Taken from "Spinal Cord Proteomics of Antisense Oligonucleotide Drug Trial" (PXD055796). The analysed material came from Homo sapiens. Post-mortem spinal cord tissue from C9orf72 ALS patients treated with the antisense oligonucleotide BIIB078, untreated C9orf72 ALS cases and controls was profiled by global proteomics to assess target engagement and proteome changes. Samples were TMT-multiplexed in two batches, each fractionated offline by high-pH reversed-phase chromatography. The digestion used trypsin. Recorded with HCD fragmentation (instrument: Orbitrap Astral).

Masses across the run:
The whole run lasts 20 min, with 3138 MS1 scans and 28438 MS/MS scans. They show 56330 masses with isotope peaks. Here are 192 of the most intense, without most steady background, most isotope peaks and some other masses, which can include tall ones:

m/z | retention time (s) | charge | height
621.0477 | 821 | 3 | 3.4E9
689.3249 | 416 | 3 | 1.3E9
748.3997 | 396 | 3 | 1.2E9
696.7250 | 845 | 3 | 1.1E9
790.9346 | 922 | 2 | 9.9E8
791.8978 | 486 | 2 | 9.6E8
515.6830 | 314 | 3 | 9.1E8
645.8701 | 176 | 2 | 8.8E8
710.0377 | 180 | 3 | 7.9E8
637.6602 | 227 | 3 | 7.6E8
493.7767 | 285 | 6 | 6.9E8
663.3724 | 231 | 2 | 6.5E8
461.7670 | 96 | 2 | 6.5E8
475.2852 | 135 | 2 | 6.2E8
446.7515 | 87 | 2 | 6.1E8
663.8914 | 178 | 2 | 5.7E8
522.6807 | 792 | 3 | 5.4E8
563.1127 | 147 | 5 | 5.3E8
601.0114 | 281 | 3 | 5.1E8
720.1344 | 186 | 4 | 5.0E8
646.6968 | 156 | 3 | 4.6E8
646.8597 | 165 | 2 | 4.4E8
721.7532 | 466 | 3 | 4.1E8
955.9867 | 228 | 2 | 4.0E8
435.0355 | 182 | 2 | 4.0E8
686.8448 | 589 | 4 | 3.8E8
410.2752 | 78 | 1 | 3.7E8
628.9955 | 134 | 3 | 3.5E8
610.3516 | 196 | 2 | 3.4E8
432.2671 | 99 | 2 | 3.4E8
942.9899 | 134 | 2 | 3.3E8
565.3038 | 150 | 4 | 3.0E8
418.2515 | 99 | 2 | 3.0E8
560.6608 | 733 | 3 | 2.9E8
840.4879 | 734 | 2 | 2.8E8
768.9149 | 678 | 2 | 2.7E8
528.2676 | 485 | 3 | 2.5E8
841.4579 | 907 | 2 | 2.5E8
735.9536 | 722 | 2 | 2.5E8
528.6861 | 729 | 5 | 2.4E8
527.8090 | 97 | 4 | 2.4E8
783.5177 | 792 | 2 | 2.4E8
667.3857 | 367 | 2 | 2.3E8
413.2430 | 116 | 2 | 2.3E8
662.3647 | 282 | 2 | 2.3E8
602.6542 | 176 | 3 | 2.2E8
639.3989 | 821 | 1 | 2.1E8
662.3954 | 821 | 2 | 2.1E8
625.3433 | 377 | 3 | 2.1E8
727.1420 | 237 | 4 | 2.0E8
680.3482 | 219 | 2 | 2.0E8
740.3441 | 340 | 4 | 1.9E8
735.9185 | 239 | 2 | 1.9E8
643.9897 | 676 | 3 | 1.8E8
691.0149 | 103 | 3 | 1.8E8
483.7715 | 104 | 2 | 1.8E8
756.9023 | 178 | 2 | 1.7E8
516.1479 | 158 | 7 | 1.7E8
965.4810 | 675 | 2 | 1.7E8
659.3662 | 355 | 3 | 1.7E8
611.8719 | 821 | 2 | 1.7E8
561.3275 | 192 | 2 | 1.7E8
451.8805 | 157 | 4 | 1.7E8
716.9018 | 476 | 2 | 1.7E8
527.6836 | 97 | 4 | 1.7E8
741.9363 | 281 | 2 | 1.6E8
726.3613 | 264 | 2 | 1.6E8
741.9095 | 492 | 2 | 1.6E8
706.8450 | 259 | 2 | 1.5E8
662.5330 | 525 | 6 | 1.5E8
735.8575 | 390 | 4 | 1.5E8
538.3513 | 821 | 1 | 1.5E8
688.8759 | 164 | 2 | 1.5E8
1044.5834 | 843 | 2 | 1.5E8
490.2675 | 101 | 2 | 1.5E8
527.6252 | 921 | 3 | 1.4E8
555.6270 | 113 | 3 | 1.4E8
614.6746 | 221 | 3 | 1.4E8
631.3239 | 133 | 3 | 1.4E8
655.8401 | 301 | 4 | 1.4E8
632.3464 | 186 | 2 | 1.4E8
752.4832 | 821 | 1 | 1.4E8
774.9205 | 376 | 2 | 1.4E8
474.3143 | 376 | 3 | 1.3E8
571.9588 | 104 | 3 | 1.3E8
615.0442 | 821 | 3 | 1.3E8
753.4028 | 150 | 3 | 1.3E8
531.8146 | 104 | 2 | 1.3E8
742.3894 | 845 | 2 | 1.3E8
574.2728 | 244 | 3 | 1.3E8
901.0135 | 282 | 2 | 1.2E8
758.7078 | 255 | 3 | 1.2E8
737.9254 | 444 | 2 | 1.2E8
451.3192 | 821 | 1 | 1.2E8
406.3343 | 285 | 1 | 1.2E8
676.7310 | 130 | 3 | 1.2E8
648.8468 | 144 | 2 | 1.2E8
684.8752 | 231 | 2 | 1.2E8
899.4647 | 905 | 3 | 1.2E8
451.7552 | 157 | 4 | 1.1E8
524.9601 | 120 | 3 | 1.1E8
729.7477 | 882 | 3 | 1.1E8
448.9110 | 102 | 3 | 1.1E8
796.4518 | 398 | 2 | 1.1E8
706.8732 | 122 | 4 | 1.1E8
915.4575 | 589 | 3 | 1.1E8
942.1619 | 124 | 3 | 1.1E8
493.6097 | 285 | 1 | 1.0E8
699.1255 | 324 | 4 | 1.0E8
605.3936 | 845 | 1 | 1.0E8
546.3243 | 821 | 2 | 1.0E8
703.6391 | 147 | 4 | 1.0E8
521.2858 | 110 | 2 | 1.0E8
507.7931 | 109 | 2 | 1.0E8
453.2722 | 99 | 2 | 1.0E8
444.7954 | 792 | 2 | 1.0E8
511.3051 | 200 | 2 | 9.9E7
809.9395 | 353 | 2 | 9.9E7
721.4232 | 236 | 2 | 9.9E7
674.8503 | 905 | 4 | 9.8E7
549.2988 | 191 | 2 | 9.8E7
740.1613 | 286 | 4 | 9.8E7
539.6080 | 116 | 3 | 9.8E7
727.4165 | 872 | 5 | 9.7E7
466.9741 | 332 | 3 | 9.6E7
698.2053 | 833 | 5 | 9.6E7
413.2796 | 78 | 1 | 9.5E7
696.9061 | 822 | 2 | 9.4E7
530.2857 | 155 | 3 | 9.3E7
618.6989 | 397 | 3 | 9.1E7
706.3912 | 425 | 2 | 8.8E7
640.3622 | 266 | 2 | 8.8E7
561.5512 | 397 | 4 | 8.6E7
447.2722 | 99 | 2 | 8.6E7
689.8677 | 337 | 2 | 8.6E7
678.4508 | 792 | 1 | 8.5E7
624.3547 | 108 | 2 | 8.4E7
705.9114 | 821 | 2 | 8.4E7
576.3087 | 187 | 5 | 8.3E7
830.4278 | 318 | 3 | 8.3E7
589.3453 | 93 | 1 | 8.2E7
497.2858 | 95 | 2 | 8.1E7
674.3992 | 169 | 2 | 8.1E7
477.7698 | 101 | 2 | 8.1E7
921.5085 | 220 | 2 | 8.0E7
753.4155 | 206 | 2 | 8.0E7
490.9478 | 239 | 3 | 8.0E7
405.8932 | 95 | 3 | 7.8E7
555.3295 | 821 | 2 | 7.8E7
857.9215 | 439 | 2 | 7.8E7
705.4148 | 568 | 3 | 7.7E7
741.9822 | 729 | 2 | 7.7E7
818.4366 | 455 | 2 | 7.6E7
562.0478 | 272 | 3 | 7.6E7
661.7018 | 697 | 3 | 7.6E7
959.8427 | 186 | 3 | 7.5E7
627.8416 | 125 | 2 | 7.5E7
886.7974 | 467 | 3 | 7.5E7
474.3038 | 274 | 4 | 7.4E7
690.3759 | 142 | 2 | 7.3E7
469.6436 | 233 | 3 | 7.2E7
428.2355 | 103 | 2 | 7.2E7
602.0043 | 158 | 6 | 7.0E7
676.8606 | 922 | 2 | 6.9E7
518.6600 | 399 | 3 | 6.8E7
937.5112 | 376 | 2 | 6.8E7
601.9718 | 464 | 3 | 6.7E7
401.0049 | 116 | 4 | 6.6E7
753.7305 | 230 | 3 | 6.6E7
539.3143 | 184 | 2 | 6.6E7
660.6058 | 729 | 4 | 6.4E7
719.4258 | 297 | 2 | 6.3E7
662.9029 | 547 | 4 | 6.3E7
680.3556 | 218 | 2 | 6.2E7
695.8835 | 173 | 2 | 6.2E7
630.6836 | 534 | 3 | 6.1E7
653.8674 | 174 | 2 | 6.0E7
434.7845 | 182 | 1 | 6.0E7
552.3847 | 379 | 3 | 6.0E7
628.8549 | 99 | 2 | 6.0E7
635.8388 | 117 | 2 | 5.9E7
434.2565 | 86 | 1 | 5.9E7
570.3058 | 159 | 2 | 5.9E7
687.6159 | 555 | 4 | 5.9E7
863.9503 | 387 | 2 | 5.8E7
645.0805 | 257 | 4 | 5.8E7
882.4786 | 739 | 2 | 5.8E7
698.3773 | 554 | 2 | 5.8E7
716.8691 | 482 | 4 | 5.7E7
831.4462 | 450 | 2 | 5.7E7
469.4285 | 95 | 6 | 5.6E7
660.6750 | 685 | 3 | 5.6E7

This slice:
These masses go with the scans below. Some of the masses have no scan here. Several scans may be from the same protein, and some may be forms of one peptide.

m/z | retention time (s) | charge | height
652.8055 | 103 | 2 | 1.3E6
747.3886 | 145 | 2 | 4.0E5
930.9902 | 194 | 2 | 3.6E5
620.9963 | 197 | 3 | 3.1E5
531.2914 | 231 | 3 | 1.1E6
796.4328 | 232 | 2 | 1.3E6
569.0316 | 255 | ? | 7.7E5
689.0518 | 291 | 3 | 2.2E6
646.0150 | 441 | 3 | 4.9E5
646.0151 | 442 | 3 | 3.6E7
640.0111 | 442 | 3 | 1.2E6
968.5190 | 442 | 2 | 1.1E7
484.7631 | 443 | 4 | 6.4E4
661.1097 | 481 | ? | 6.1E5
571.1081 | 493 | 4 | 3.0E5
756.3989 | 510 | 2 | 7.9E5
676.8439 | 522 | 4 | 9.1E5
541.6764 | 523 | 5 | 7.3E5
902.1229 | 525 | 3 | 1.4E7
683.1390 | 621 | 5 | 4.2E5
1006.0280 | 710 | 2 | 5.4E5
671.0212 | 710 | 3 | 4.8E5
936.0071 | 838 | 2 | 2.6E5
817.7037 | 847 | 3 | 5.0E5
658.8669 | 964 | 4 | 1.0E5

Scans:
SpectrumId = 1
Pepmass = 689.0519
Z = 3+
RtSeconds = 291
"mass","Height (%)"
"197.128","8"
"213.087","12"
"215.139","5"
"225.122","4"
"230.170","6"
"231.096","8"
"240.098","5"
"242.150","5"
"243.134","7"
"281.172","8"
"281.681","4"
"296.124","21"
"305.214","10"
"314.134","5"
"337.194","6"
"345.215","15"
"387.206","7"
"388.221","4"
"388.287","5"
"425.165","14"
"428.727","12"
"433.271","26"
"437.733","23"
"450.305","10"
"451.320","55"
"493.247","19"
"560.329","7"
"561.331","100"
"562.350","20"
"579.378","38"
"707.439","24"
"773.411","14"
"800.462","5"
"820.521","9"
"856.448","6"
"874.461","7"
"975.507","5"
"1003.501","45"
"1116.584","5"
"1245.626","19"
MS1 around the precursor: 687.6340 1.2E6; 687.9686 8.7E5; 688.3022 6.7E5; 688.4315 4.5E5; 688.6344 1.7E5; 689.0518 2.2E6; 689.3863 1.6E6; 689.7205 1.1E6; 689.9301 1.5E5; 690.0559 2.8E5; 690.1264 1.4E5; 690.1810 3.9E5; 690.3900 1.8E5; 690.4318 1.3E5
Best hit: [+304.2071]-QQPDTELEIQQK[+304.2071] (0.99)
Protein: Isoleucine--tRNA ligase, mitochondrial (IARS2, Q9NSE4)
Identified fragments:
ion	m/z
b2	561.331
y1	451.320
b6	1003.501
y2	579.378
b1	433.271
y3	707.439
internal PDT-18	296.124
y2-17	562.350
b8	1245.626
b4	773.411
internal PD	213.087
whole tag	305.214
y4	820.521
internal TE	231.096
internal EL	243.134
b5	874.461
b5-18	856.448
internal IQ	242.150
internal EL-28	215.139
b7	1116.584
a6	975.507
internal PDT	314.134
internal EL-18	225.122
y2-17^2	281.681

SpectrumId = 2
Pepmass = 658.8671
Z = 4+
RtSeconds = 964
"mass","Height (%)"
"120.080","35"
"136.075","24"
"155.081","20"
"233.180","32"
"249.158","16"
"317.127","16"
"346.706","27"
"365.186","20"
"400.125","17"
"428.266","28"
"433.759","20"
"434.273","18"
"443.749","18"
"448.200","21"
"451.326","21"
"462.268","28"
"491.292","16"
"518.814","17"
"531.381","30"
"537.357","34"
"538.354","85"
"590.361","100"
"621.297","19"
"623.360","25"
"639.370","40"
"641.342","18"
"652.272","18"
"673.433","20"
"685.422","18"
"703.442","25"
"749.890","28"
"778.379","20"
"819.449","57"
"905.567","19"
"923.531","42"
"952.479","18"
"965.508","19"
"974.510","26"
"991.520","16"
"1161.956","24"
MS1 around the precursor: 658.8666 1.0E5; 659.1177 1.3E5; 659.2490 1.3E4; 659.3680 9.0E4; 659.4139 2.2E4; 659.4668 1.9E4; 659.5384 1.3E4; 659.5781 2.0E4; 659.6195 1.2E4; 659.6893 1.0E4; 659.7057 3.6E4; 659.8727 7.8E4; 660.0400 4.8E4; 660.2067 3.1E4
Best hit: [+304.2071]-WVLYGLMGGGDINGPLFSK[+304.2071] (0.90)
Protein: Quinone oxidoreductase PIG3 (TP53I3, Q53FA7)
Identified fragments:
ion	m/z
b2	590.361
y2	538.354
b5	923.531
imm(F)	120.080
b3	703.442
imm(Y)	136.075
y1	451.326
y16^2	965.508
y3	685.422
b1	491.292

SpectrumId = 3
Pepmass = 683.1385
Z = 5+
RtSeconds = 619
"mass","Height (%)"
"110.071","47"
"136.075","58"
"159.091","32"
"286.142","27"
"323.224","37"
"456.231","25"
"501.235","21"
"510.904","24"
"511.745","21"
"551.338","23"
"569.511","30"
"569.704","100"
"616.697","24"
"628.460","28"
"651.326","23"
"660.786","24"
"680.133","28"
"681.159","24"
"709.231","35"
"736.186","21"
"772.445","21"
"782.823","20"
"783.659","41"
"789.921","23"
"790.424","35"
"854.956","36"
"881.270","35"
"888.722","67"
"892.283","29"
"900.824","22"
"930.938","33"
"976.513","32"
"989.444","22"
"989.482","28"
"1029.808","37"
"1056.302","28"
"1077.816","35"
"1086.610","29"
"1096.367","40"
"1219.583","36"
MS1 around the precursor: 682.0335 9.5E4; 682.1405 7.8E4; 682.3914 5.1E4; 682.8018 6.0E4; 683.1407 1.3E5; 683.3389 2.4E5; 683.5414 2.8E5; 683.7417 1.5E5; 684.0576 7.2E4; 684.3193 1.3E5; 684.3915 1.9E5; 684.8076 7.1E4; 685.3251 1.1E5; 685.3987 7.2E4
Best hit: unidentified

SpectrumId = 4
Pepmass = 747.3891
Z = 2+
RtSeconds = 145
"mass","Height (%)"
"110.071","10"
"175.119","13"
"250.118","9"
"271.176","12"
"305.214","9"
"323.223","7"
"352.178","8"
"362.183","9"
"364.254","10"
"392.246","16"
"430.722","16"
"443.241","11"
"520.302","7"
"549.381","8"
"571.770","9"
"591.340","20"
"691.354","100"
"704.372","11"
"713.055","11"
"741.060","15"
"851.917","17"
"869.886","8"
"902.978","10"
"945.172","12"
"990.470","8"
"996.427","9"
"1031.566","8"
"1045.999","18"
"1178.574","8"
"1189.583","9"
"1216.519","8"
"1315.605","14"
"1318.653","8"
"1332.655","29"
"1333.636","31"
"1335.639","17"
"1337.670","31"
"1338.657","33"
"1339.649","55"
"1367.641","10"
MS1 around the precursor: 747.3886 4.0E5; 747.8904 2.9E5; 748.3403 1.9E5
Best hit: [+304.2071]-SQAPDGMQSLR (0.99)
Protein: Non-receptor tyrosine-protein kinase TYK2 (TYK2, P29597)
Identified fragments:
ion	m/z
y6	691.354
b3	591.340
b1	392.246
y1	175.119
y2-17	271.176
a1	364.254
whole tag	305.214
b2	520.302

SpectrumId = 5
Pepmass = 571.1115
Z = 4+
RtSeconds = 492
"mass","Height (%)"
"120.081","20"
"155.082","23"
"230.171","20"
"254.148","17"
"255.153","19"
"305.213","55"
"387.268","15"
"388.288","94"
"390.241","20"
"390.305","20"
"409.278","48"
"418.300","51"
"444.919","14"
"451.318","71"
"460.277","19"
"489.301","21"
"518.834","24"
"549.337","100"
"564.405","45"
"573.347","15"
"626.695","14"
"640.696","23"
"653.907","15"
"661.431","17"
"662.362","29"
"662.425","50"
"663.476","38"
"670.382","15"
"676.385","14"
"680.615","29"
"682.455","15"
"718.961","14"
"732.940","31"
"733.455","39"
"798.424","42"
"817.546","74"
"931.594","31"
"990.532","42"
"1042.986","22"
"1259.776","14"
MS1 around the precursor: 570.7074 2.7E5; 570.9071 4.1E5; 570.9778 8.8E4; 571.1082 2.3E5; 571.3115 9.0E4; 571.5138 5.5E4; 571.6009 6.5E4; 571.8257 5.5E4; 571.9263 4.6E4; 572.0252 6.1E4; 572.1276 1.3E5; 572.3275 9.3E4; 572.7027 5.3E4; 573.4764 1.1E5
Best hit: [+304.2071]-IMIANANK[+304.2071]PGVLK[+304.2071] (0.99)
Protein: Calmegin (CLGN, O14967)
Identified fragments:
ion	m/z
b2	549.337
y5	817.546
y1	451.318
whole tag	305.213
b1	418.300
b3	662.425
y5^2	409.278
y2	564.405
b4	733.455
y3	663.476
b8^2	732.940
internal PG	155.082
a1	390.305
internal PGV	254.148
y7^2	682.455

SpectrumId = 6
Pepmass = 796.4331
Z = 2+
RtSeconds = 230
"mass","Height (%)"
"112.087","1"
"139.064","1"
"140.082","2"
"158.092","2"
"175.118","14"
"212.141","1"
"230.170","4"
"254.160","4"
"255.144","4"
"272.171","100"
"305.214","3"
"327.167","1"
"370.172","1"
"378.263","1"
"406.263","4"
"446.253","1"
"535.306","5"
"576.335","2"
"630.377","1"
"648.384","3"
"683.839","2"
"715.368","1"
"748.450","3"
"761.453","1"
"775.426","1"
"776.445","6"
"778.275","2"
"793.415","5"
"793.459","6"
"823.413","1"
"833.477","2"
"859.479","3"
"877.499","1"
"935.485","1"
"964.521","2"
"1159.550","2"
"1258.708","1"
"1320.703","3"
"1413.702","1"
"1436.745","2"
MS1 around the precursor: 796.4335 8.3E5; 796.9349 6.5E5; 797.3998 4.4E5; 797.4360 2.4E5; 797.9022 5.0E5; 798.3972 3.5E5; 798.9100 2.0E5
Best hit: [+304.2071]-TELQTITNDPR (0.99)
Protein: Collagen alpha-3(VI) chain (COL6A3, P12111)
Identified fragments:
ion	m/z
y2	272.171
y1	175.118
b4	776.445
b2	535.306
y2-18	254.160
y2-17	255.144
b1	406.263
b3	648.384
whole tag	305.214
b9	1320.703
b5-18	859.479
a4	748.450
y1-17	158.092
b5	877.499
a1	378.263
imm(R-17)	112.087
y3-17	370.172
y6	715.368
b3-18	630.377

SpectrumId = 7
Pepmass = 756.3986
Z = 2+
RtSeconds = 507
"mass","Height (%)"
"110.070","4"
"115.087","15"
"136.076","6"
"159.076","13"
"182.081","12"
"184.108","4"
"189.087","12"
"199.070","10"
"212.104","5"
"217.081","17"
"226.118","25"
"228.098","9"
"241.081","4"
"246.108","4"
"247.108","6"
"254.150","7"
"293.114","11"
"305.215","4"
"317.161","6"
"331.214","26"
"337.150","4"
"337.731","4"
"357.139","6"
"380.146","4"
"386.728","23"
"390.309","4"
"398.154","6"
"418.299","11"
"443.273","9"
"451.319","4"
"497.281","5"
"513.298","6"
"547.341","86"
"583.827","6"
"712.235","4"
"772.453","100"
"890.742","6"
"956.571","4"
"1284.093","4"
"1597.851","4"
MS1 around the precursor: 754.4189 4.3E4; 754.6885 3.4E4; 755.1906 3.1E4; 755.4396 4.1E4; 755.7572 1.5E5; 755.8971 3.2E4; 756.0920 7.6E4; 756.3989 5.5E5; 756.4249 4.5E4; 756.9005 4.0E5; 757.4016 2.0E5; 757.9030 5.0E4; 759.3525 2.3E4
Best hit: [+304.2071]-LEPQIASASEY (0.99)
Protein: Perilipin-3 (PLIN3, O60664)
Identified fragments:
ion	m/z
b4	772.453
b2	547.341
internal PQ	226.118
internal SE	217.081
internal AS	159.076
y1	182.081
internal SE-28	189.087
y2-18	293.114
b1	418.299
internal SE-18	199.070
internal SAS-18	228.098
y3	398.154
imm(Y)	136.076
b6	956.571
internal SAS	246.108
a1	390.309
y3-18	380.146
whole tag	305.215

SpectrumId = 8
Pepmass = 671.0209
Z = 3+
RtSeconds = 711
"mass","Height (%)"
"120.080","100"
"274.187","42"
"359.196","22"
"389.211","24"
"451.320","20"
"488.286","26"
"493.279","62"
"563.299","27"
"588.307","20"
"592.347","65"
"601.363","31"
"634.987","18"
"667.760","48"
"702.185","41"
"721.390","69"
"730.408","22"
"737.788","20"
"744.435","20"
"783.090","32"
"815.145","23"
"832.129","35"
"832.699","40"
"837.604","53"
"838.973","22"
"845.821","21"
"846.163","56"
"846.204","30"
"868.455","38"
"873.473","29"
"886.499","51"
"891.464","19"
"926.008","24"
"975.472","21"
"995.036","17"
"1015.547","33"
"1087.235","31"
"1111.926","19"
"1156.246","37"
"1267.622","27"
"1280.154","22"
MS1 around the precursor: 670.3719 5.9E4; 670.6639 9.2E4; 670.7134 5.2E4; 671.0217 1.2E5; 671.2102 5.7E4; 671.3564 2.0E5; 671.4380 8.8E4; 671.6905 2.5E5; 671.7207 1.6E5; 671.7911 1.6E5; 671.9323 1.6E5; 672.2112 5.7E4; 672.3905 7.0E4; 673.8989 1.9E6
Best hit: [+304.2071]-GMVEFQEGVELVDVR (0.99)
Protein: Integrin beta-4 (ITGB4, P16144)
Identified fragments:
ion	m/z
imm(F)	120.080
b4	721.390
b3	592.347
b2	493.279
y8	886.499
y2	274.187
b5	868.455
y9	1015.547
y5	601.363
y10-18^2	563.299
y4	488.286
y3	389.211
y6	730.408

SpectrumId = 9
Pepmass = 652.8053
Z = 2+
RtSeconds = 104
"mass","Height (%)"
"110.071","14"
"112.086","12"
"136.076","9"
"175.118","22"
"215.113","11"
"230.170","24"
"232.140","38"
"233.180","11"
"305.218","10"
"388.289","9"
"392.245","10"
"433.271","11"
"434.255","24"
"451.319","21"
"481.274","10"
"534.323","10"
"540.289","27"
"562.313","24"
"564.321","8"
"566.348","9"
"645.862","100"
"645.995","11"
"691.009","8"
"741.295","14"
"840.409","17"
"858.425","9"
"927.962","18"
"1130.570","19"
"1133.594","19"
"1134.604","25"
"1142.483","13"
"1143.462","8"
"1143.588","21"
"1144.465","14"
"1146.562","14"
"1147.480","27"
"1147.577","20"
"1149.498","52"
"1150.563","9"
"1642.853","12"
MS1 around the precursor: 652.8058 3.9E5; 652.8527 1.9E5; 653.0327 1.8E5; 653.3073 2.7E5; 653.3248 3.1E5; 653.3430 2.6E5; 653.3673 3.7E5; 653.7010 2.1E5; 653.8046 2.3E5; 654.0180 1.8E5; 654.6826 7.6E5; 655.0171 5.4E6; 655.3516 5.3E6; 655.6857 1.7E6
Best hit: [+304.2071]-C[+57.0215]VC[+57.0215]YGEGR (0.55)
Protein: Integrin beta-4 (ITGB4, P16144), if the peptide is right
Identified fragments:
ion	m/z
y2	232.140
y1	175.118
y6	741.295
imm(R-17)	112.086
y2-17	215.113
imm(Y)	136.076
b2	564.321

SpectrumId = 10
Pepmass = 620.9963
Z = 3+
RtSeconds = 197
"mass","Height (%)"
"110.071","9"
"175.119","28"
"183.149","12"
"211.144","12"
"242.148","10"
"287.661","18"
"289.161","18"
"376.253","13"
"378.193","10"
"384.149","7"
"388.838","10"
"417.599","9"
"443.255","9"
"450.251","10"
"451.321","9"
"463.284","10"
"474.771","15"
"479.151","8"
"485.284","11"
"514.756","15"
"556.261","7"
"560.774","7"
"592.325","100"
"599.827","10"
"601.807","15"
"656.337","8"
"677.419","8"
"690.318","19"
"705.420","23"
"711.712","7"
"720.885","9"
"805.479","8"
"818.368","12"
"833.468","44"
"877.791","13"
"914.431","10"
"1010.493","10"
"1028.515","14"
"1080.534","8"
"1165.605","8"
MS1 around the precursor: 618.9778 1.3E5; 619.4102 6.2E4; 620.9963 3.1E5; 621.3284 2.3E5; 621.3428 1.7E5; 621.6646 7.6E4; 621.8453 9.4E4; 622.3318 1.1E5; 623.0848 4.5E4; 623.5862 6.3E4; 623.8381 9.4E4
Best hit: [+304.2071]-ASEIQPLQGTNENR (0.99)
Protein: Major facilitator superfamily domain-containing protein 6 (MFSD6, Q6ZSS7)
Identified fragments:
ion	m/z
b3	592.325
b5	833.468
y1	175.119
b4	705.420
y6	690.318
y2	289.161
y9^2	514.756
y9	1028.515
b1	376.253
y7	818.368
internal PL-28	183.149
internal PL	211.144
internal IQ	242.148
b2	463.284
y9-18	1010.493
y8-17	914.431
a4	677.419

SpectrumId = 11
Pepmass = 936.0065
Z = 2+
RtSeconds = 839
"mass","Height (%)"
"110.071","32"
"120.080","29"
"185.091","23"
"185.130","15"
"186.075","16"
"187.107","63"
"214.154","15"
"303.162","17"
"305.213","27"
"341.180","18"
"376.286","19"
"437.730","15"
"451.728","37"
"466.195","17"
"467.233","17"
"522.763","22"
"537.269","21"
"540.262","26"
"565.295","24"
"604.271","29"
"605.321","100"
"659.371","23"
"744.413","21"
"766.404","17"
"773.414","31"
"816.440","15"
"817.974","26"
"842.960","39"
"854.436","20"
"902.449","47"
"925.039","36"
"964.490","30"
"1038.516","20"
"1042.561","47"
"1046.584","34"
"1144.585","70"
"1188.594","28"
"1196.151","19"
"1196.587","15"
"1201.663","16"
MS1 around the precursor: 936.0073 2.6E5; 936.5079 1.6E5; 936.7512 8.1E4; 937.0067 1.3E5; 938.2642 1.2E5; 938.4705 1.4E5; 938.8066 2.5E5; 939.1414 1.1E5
Best hit: [+304.2071]-NADPAELEQIVLSPA (0.70)
Protein: Collagen alpha-3(VI) chain (COL6A3, P12111), if the peptide is right
Identified fragments:
ion	m/z
b3	605.321
b8	1144.585
y2	187.107
b6	902.449
b5	773.414
whole tag	305.213
internal PAELE	540.262

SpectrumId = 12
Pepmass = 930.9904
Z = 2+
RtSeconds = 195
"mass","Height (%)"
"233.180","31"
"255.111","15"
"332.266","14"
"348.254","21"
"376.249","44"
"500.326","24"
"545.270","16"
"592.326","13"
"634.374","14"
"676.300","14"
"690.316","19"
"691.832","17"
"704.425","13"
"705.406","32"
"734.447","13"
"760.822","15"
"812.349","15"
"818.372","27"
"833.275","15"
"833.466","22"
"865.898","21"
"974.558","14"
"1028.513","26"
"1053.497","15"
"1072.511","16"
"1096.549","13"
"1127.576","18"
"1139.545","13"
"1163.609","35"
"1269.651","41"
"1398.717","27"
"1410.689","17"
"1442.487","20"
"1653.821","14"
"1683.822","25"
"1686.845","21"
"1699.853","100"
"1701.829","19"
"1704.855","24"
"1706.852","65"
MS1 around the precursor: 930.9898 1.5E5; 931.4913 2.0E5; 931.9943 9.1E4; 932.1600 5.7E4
The same neutral mass as scan 10, at another charge and at about the same time. The peaks in common include scan 10's b1, b3, b4, b5, y6, y7 and y9.
Best hit: [+304.2071]-ASEIQPLQGTNENR (0.99)
Protein: Major facilitator superfamily domain-containing protein 6 (MFSD6, Q6ZSS7)
Identified fragments:
ion	m/z
b1	376.249
y11	1269.651
b4	705.406
y12	1398.717
y7	818.372
y9	1028.513
b5	833.466
b13	1686.845
a1	348.254
y6	690.316
y10-17	1139.545
b3	592.326

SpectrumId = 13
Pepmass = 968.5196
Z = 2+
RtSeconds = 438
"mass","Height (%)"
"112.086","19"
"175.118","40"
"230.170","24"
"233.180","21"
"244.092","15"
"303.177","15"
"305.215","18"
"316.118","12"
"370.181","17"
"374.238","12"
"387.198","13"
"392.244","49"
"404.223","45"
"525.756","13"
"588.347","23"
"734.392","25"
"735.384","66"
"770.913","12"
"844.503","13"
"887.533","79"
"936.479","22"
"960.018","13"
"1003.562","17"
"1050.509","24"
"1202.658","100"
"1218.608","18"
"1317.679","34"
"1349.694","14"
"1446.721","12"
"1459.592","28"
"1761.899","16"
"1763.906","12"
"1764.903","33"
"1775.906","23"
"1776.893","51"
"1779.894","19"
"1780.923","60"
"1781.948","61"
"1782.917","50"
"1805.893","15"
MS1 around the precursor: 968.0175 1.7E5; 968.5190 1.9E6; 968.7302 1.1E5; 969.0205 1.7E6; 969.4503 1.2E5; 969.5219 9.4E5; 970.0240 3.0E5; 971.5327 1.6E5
Best hit: [+304.2071]-SVEDAQDVSLALTQR (0.99)
Protein: Collagen alpha-3(VI) chain (COL6A3, P12111)
Identified fragments:
ion	m/z
y8	887.533
b4	735.384
b1	392.244
y3	404.223
y1	175.118
y5	588.347
imm(R-17)	112.086
whole tag	305.215
b14	1761.899
y2	303.177
prec-17^2	960.018
y3-17	387.198

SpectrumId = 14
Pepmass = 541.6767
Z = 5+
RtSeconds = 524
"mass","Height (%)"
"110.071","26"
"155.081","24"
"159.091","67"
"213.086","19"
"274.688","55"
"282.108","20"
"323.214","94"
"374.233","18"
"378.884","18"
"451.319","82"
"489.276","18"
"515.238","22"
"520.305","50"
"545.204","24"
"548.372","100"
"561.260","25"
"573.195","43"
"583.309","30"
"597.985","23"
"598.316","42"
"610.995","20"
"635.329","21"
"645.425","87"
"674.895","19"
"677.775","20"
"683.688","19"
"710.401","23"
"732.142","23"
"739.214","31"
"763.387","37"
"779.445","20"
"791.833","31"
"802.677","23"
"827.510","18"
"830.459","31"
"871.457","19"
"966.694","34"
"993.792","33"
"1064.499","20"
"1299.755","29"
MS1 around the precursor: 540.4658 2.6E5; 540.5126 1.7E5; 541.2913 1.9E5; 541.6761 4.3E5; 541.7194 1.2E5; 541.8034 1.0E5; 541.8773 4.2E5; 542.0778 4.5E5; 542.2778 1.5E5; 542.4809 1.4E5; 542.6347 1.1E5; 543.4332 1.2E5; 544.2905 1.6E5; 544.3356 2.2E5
Best hit: [+304.2071]-SQDQWDGVGPLPDC[+57.0215]AEPPK[+304.2071] (0.90)
Protein: Catenin delta-2 (CTNND2, Q9UQB3)
Identified fragments:
ion	m/z
y2	548.372
y3^2	323.214
y3	645.425
y1	451.319
imm(W)	159.091
y2^2	274.688
b2	520.305
internal PDC[+57.0215]AE	573.195
b4	763.387
internal GP	155.081
b3	635.329
b6	1064.499
internal PD	213.086

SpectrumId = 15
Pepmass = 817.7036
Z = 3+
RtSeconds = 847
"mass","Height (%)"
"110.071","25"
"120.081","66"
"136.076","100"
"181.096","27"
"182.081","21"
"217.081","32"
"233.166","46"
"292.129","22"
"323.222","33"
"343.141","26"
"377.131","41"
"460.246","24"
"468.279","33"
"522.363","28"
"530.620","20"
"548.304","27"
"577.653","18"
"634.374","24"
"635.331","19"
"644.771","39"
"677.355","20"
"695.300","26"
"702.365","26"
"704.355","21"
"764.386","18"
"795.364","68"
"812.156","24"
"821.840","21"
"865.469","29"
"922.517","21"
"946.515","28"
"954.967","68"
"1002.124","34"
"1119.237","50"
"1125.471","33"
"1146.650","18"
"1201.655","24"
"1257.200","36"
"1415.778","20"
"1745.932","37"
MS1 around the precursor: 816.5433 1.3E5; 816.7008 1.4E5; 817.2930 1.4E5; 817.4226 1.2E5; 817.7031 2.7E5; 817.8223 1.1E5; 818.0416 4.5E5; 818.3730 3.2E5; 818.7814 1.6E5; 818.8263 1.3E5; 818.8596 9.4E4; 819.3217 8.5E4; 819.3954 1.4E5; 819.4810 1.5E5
Best hit: [+304.2071]-NESC[+57.0215]SENYTTDFIYQLY (0.80)
Protein: ATP-dependent 6-phosphofructokinase, platelet type (PFKP, Q01813), if the peptide is right
Identified fragments:
ion	m/z
imm(Y)	136.076
b4	795.364
imm(F)	120.081
b7	1125.471
b2	548.304
y1	182.081
b3	635.331

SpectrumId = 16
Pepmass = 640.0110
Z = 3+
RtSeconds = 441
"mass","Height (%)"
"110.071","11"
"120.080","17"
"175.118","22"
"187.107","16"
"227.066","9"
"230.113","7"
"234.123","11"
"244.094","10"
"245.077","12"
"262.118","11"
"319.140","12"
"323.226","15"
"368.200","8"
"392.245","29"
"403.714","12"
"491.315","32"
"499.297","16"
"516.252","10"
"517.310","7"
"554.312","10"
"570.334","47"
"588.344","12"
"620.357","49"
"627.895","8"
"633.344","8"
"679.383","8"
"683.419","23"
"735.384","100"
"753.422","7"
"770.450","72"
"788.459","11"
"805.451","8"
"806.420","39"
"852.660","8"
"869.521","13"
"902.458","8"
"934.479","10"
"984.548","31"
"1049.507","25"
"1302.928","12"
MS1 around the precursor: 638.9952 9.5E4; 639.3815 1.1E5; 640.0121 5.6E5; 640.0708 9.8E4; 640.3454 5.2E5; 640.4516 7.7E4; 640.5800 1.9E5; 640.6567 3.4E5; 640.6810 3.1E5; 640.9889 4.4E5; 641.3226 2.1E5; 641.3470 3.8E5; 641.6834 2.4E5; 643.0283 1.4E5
Relative to scan 13, the neutral mass is about 18.01 Da lighter. Shared peaks include scan 13's b1, b4 and y1. Shifted by that mass: scan 13's y5 to 570.334, y8 to 869.521.
Best hit: [+304.2071]-SVEDAQDVSLALT[-18.0106]QR (0.85)
Protein: Collagen alpha-3(VI) chain (COL6A3, P12111)
Identified fragments:
ion	m/z
b4	735.384
y7	770.450
b3	620.357
y5	570.334
b5	806.420
b2	491.315
y9	984.548
b1	392.245
b7	1049.507
y6	683.419
y1	175.118
internal VS	187.107
y4	499.297
y8	869.521
internal ED	245.077
internal QD	244.094
b6	934.479
internal ED-18	227.066
y3-18	368.200
y7-17	753.422

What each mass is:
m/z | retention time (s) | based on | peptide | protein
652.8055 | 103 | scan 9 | [+304.2071]-C[+57.0215]VC[+57.0215]YGEGR (uncertain) | ITGB4, if the peptide is right
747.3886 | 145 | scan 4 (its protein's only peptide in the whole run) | [+304.2071]-SQAPDGMQSLR | TYK2 (rests on one peptide)
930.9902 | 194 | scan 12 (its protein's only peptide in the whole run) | [+304.2071]-ASEIQPLQGTNENR | MFSD6 (rests on one peptide)
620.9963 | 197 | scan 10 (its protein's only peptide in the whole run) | [+304.2071]-ASEIQPLQGTNENR | MFSD6 (rests on one peptide)
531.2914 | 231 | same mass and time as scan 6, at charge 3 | [+304.2071]-TELQTITNDPR | COL6A3
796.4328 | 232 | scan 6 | [+304.2071]-TELQTITNDPR | COL6A3
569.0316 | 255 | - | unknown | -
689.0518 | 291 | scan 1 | [+304.2071]-QQPDTELEIQQK[+304.2071] | IARS2
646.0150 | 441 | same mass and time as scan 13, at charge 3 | [+304.2071]-SVEDAQDVSLALTQR | COL6A3
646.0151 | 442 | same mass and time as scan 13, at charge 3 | [+304.2071]-SVEDAQDVSLALTQR | COL6A3
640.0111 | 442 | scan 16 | [+304.2071]-SVEDAQDVSLALT[-18.0106]QR | COL6A3
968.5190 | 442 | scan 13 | [+304.2071]-SVEDAQDVSLALTQR | COL6A3
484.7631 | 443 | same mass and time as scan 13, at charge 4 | [+304.2071]-SVEDAQDVSLALTQR | COL6A3
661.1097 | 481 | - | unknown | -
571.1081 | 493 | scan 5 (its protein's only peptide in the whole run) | [+304.2071]-IMIANANK[+304.2071]PGVLK[+304.2071] | CLGN (rests on one peptide)
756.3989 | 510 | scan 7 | [+304.2071]-LEPQIASASEY | PLIN3
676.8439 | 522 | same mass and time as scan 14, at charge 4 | [+304.2071]-SQDQWDGVGPLPDC[+57.0215]AEPPK[+304.2071] | CTNND2
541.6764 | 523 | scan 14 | [+304.2071]-SQDQWDGVGPLPDC[+57.0215]AEPPK[+304.2071] | CTNND2
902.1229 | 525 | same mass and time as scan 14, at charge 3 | [+304.2071]-SQDQWDGVGPLPDC[+57.0215]AEPPK[+304.2071] | CTNND2
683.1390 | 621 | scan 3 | unknown | -
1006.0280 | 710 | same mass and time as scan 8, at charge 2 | [+304.2071]-GMVEFQEGVELVDVR | ITGB4
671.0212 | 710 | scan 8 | [+304.2071]-GMVEFQEGVELVDVR | ITGB4
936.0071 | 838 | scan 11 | [+304.2071]-NADPAELEQIVLSPA (uncertain) | COL6A3, if the peptide is right
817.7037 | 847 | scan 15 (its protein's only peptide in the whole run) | [+304.2071]-NESC[+57.0215]SENYTTDFIYQLY (uncertain) | PFKP, if the peptide is right (rests on one peptide)
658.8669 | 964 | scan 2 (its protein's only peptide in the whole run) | [+304.2071]-WVLYGLMGGGDINGPLFSK[+304.2071] | TP53I3 (rests on one peptide)

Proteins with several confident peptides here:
- Scans 6, 13 and 16: 2 peptides of Collagen alpha-3(VI) chain (COL6A3, P12111). These scans cover residues 1581-1591 and 1755-1769 of its 3177 residues. Scan 11 may belong here too.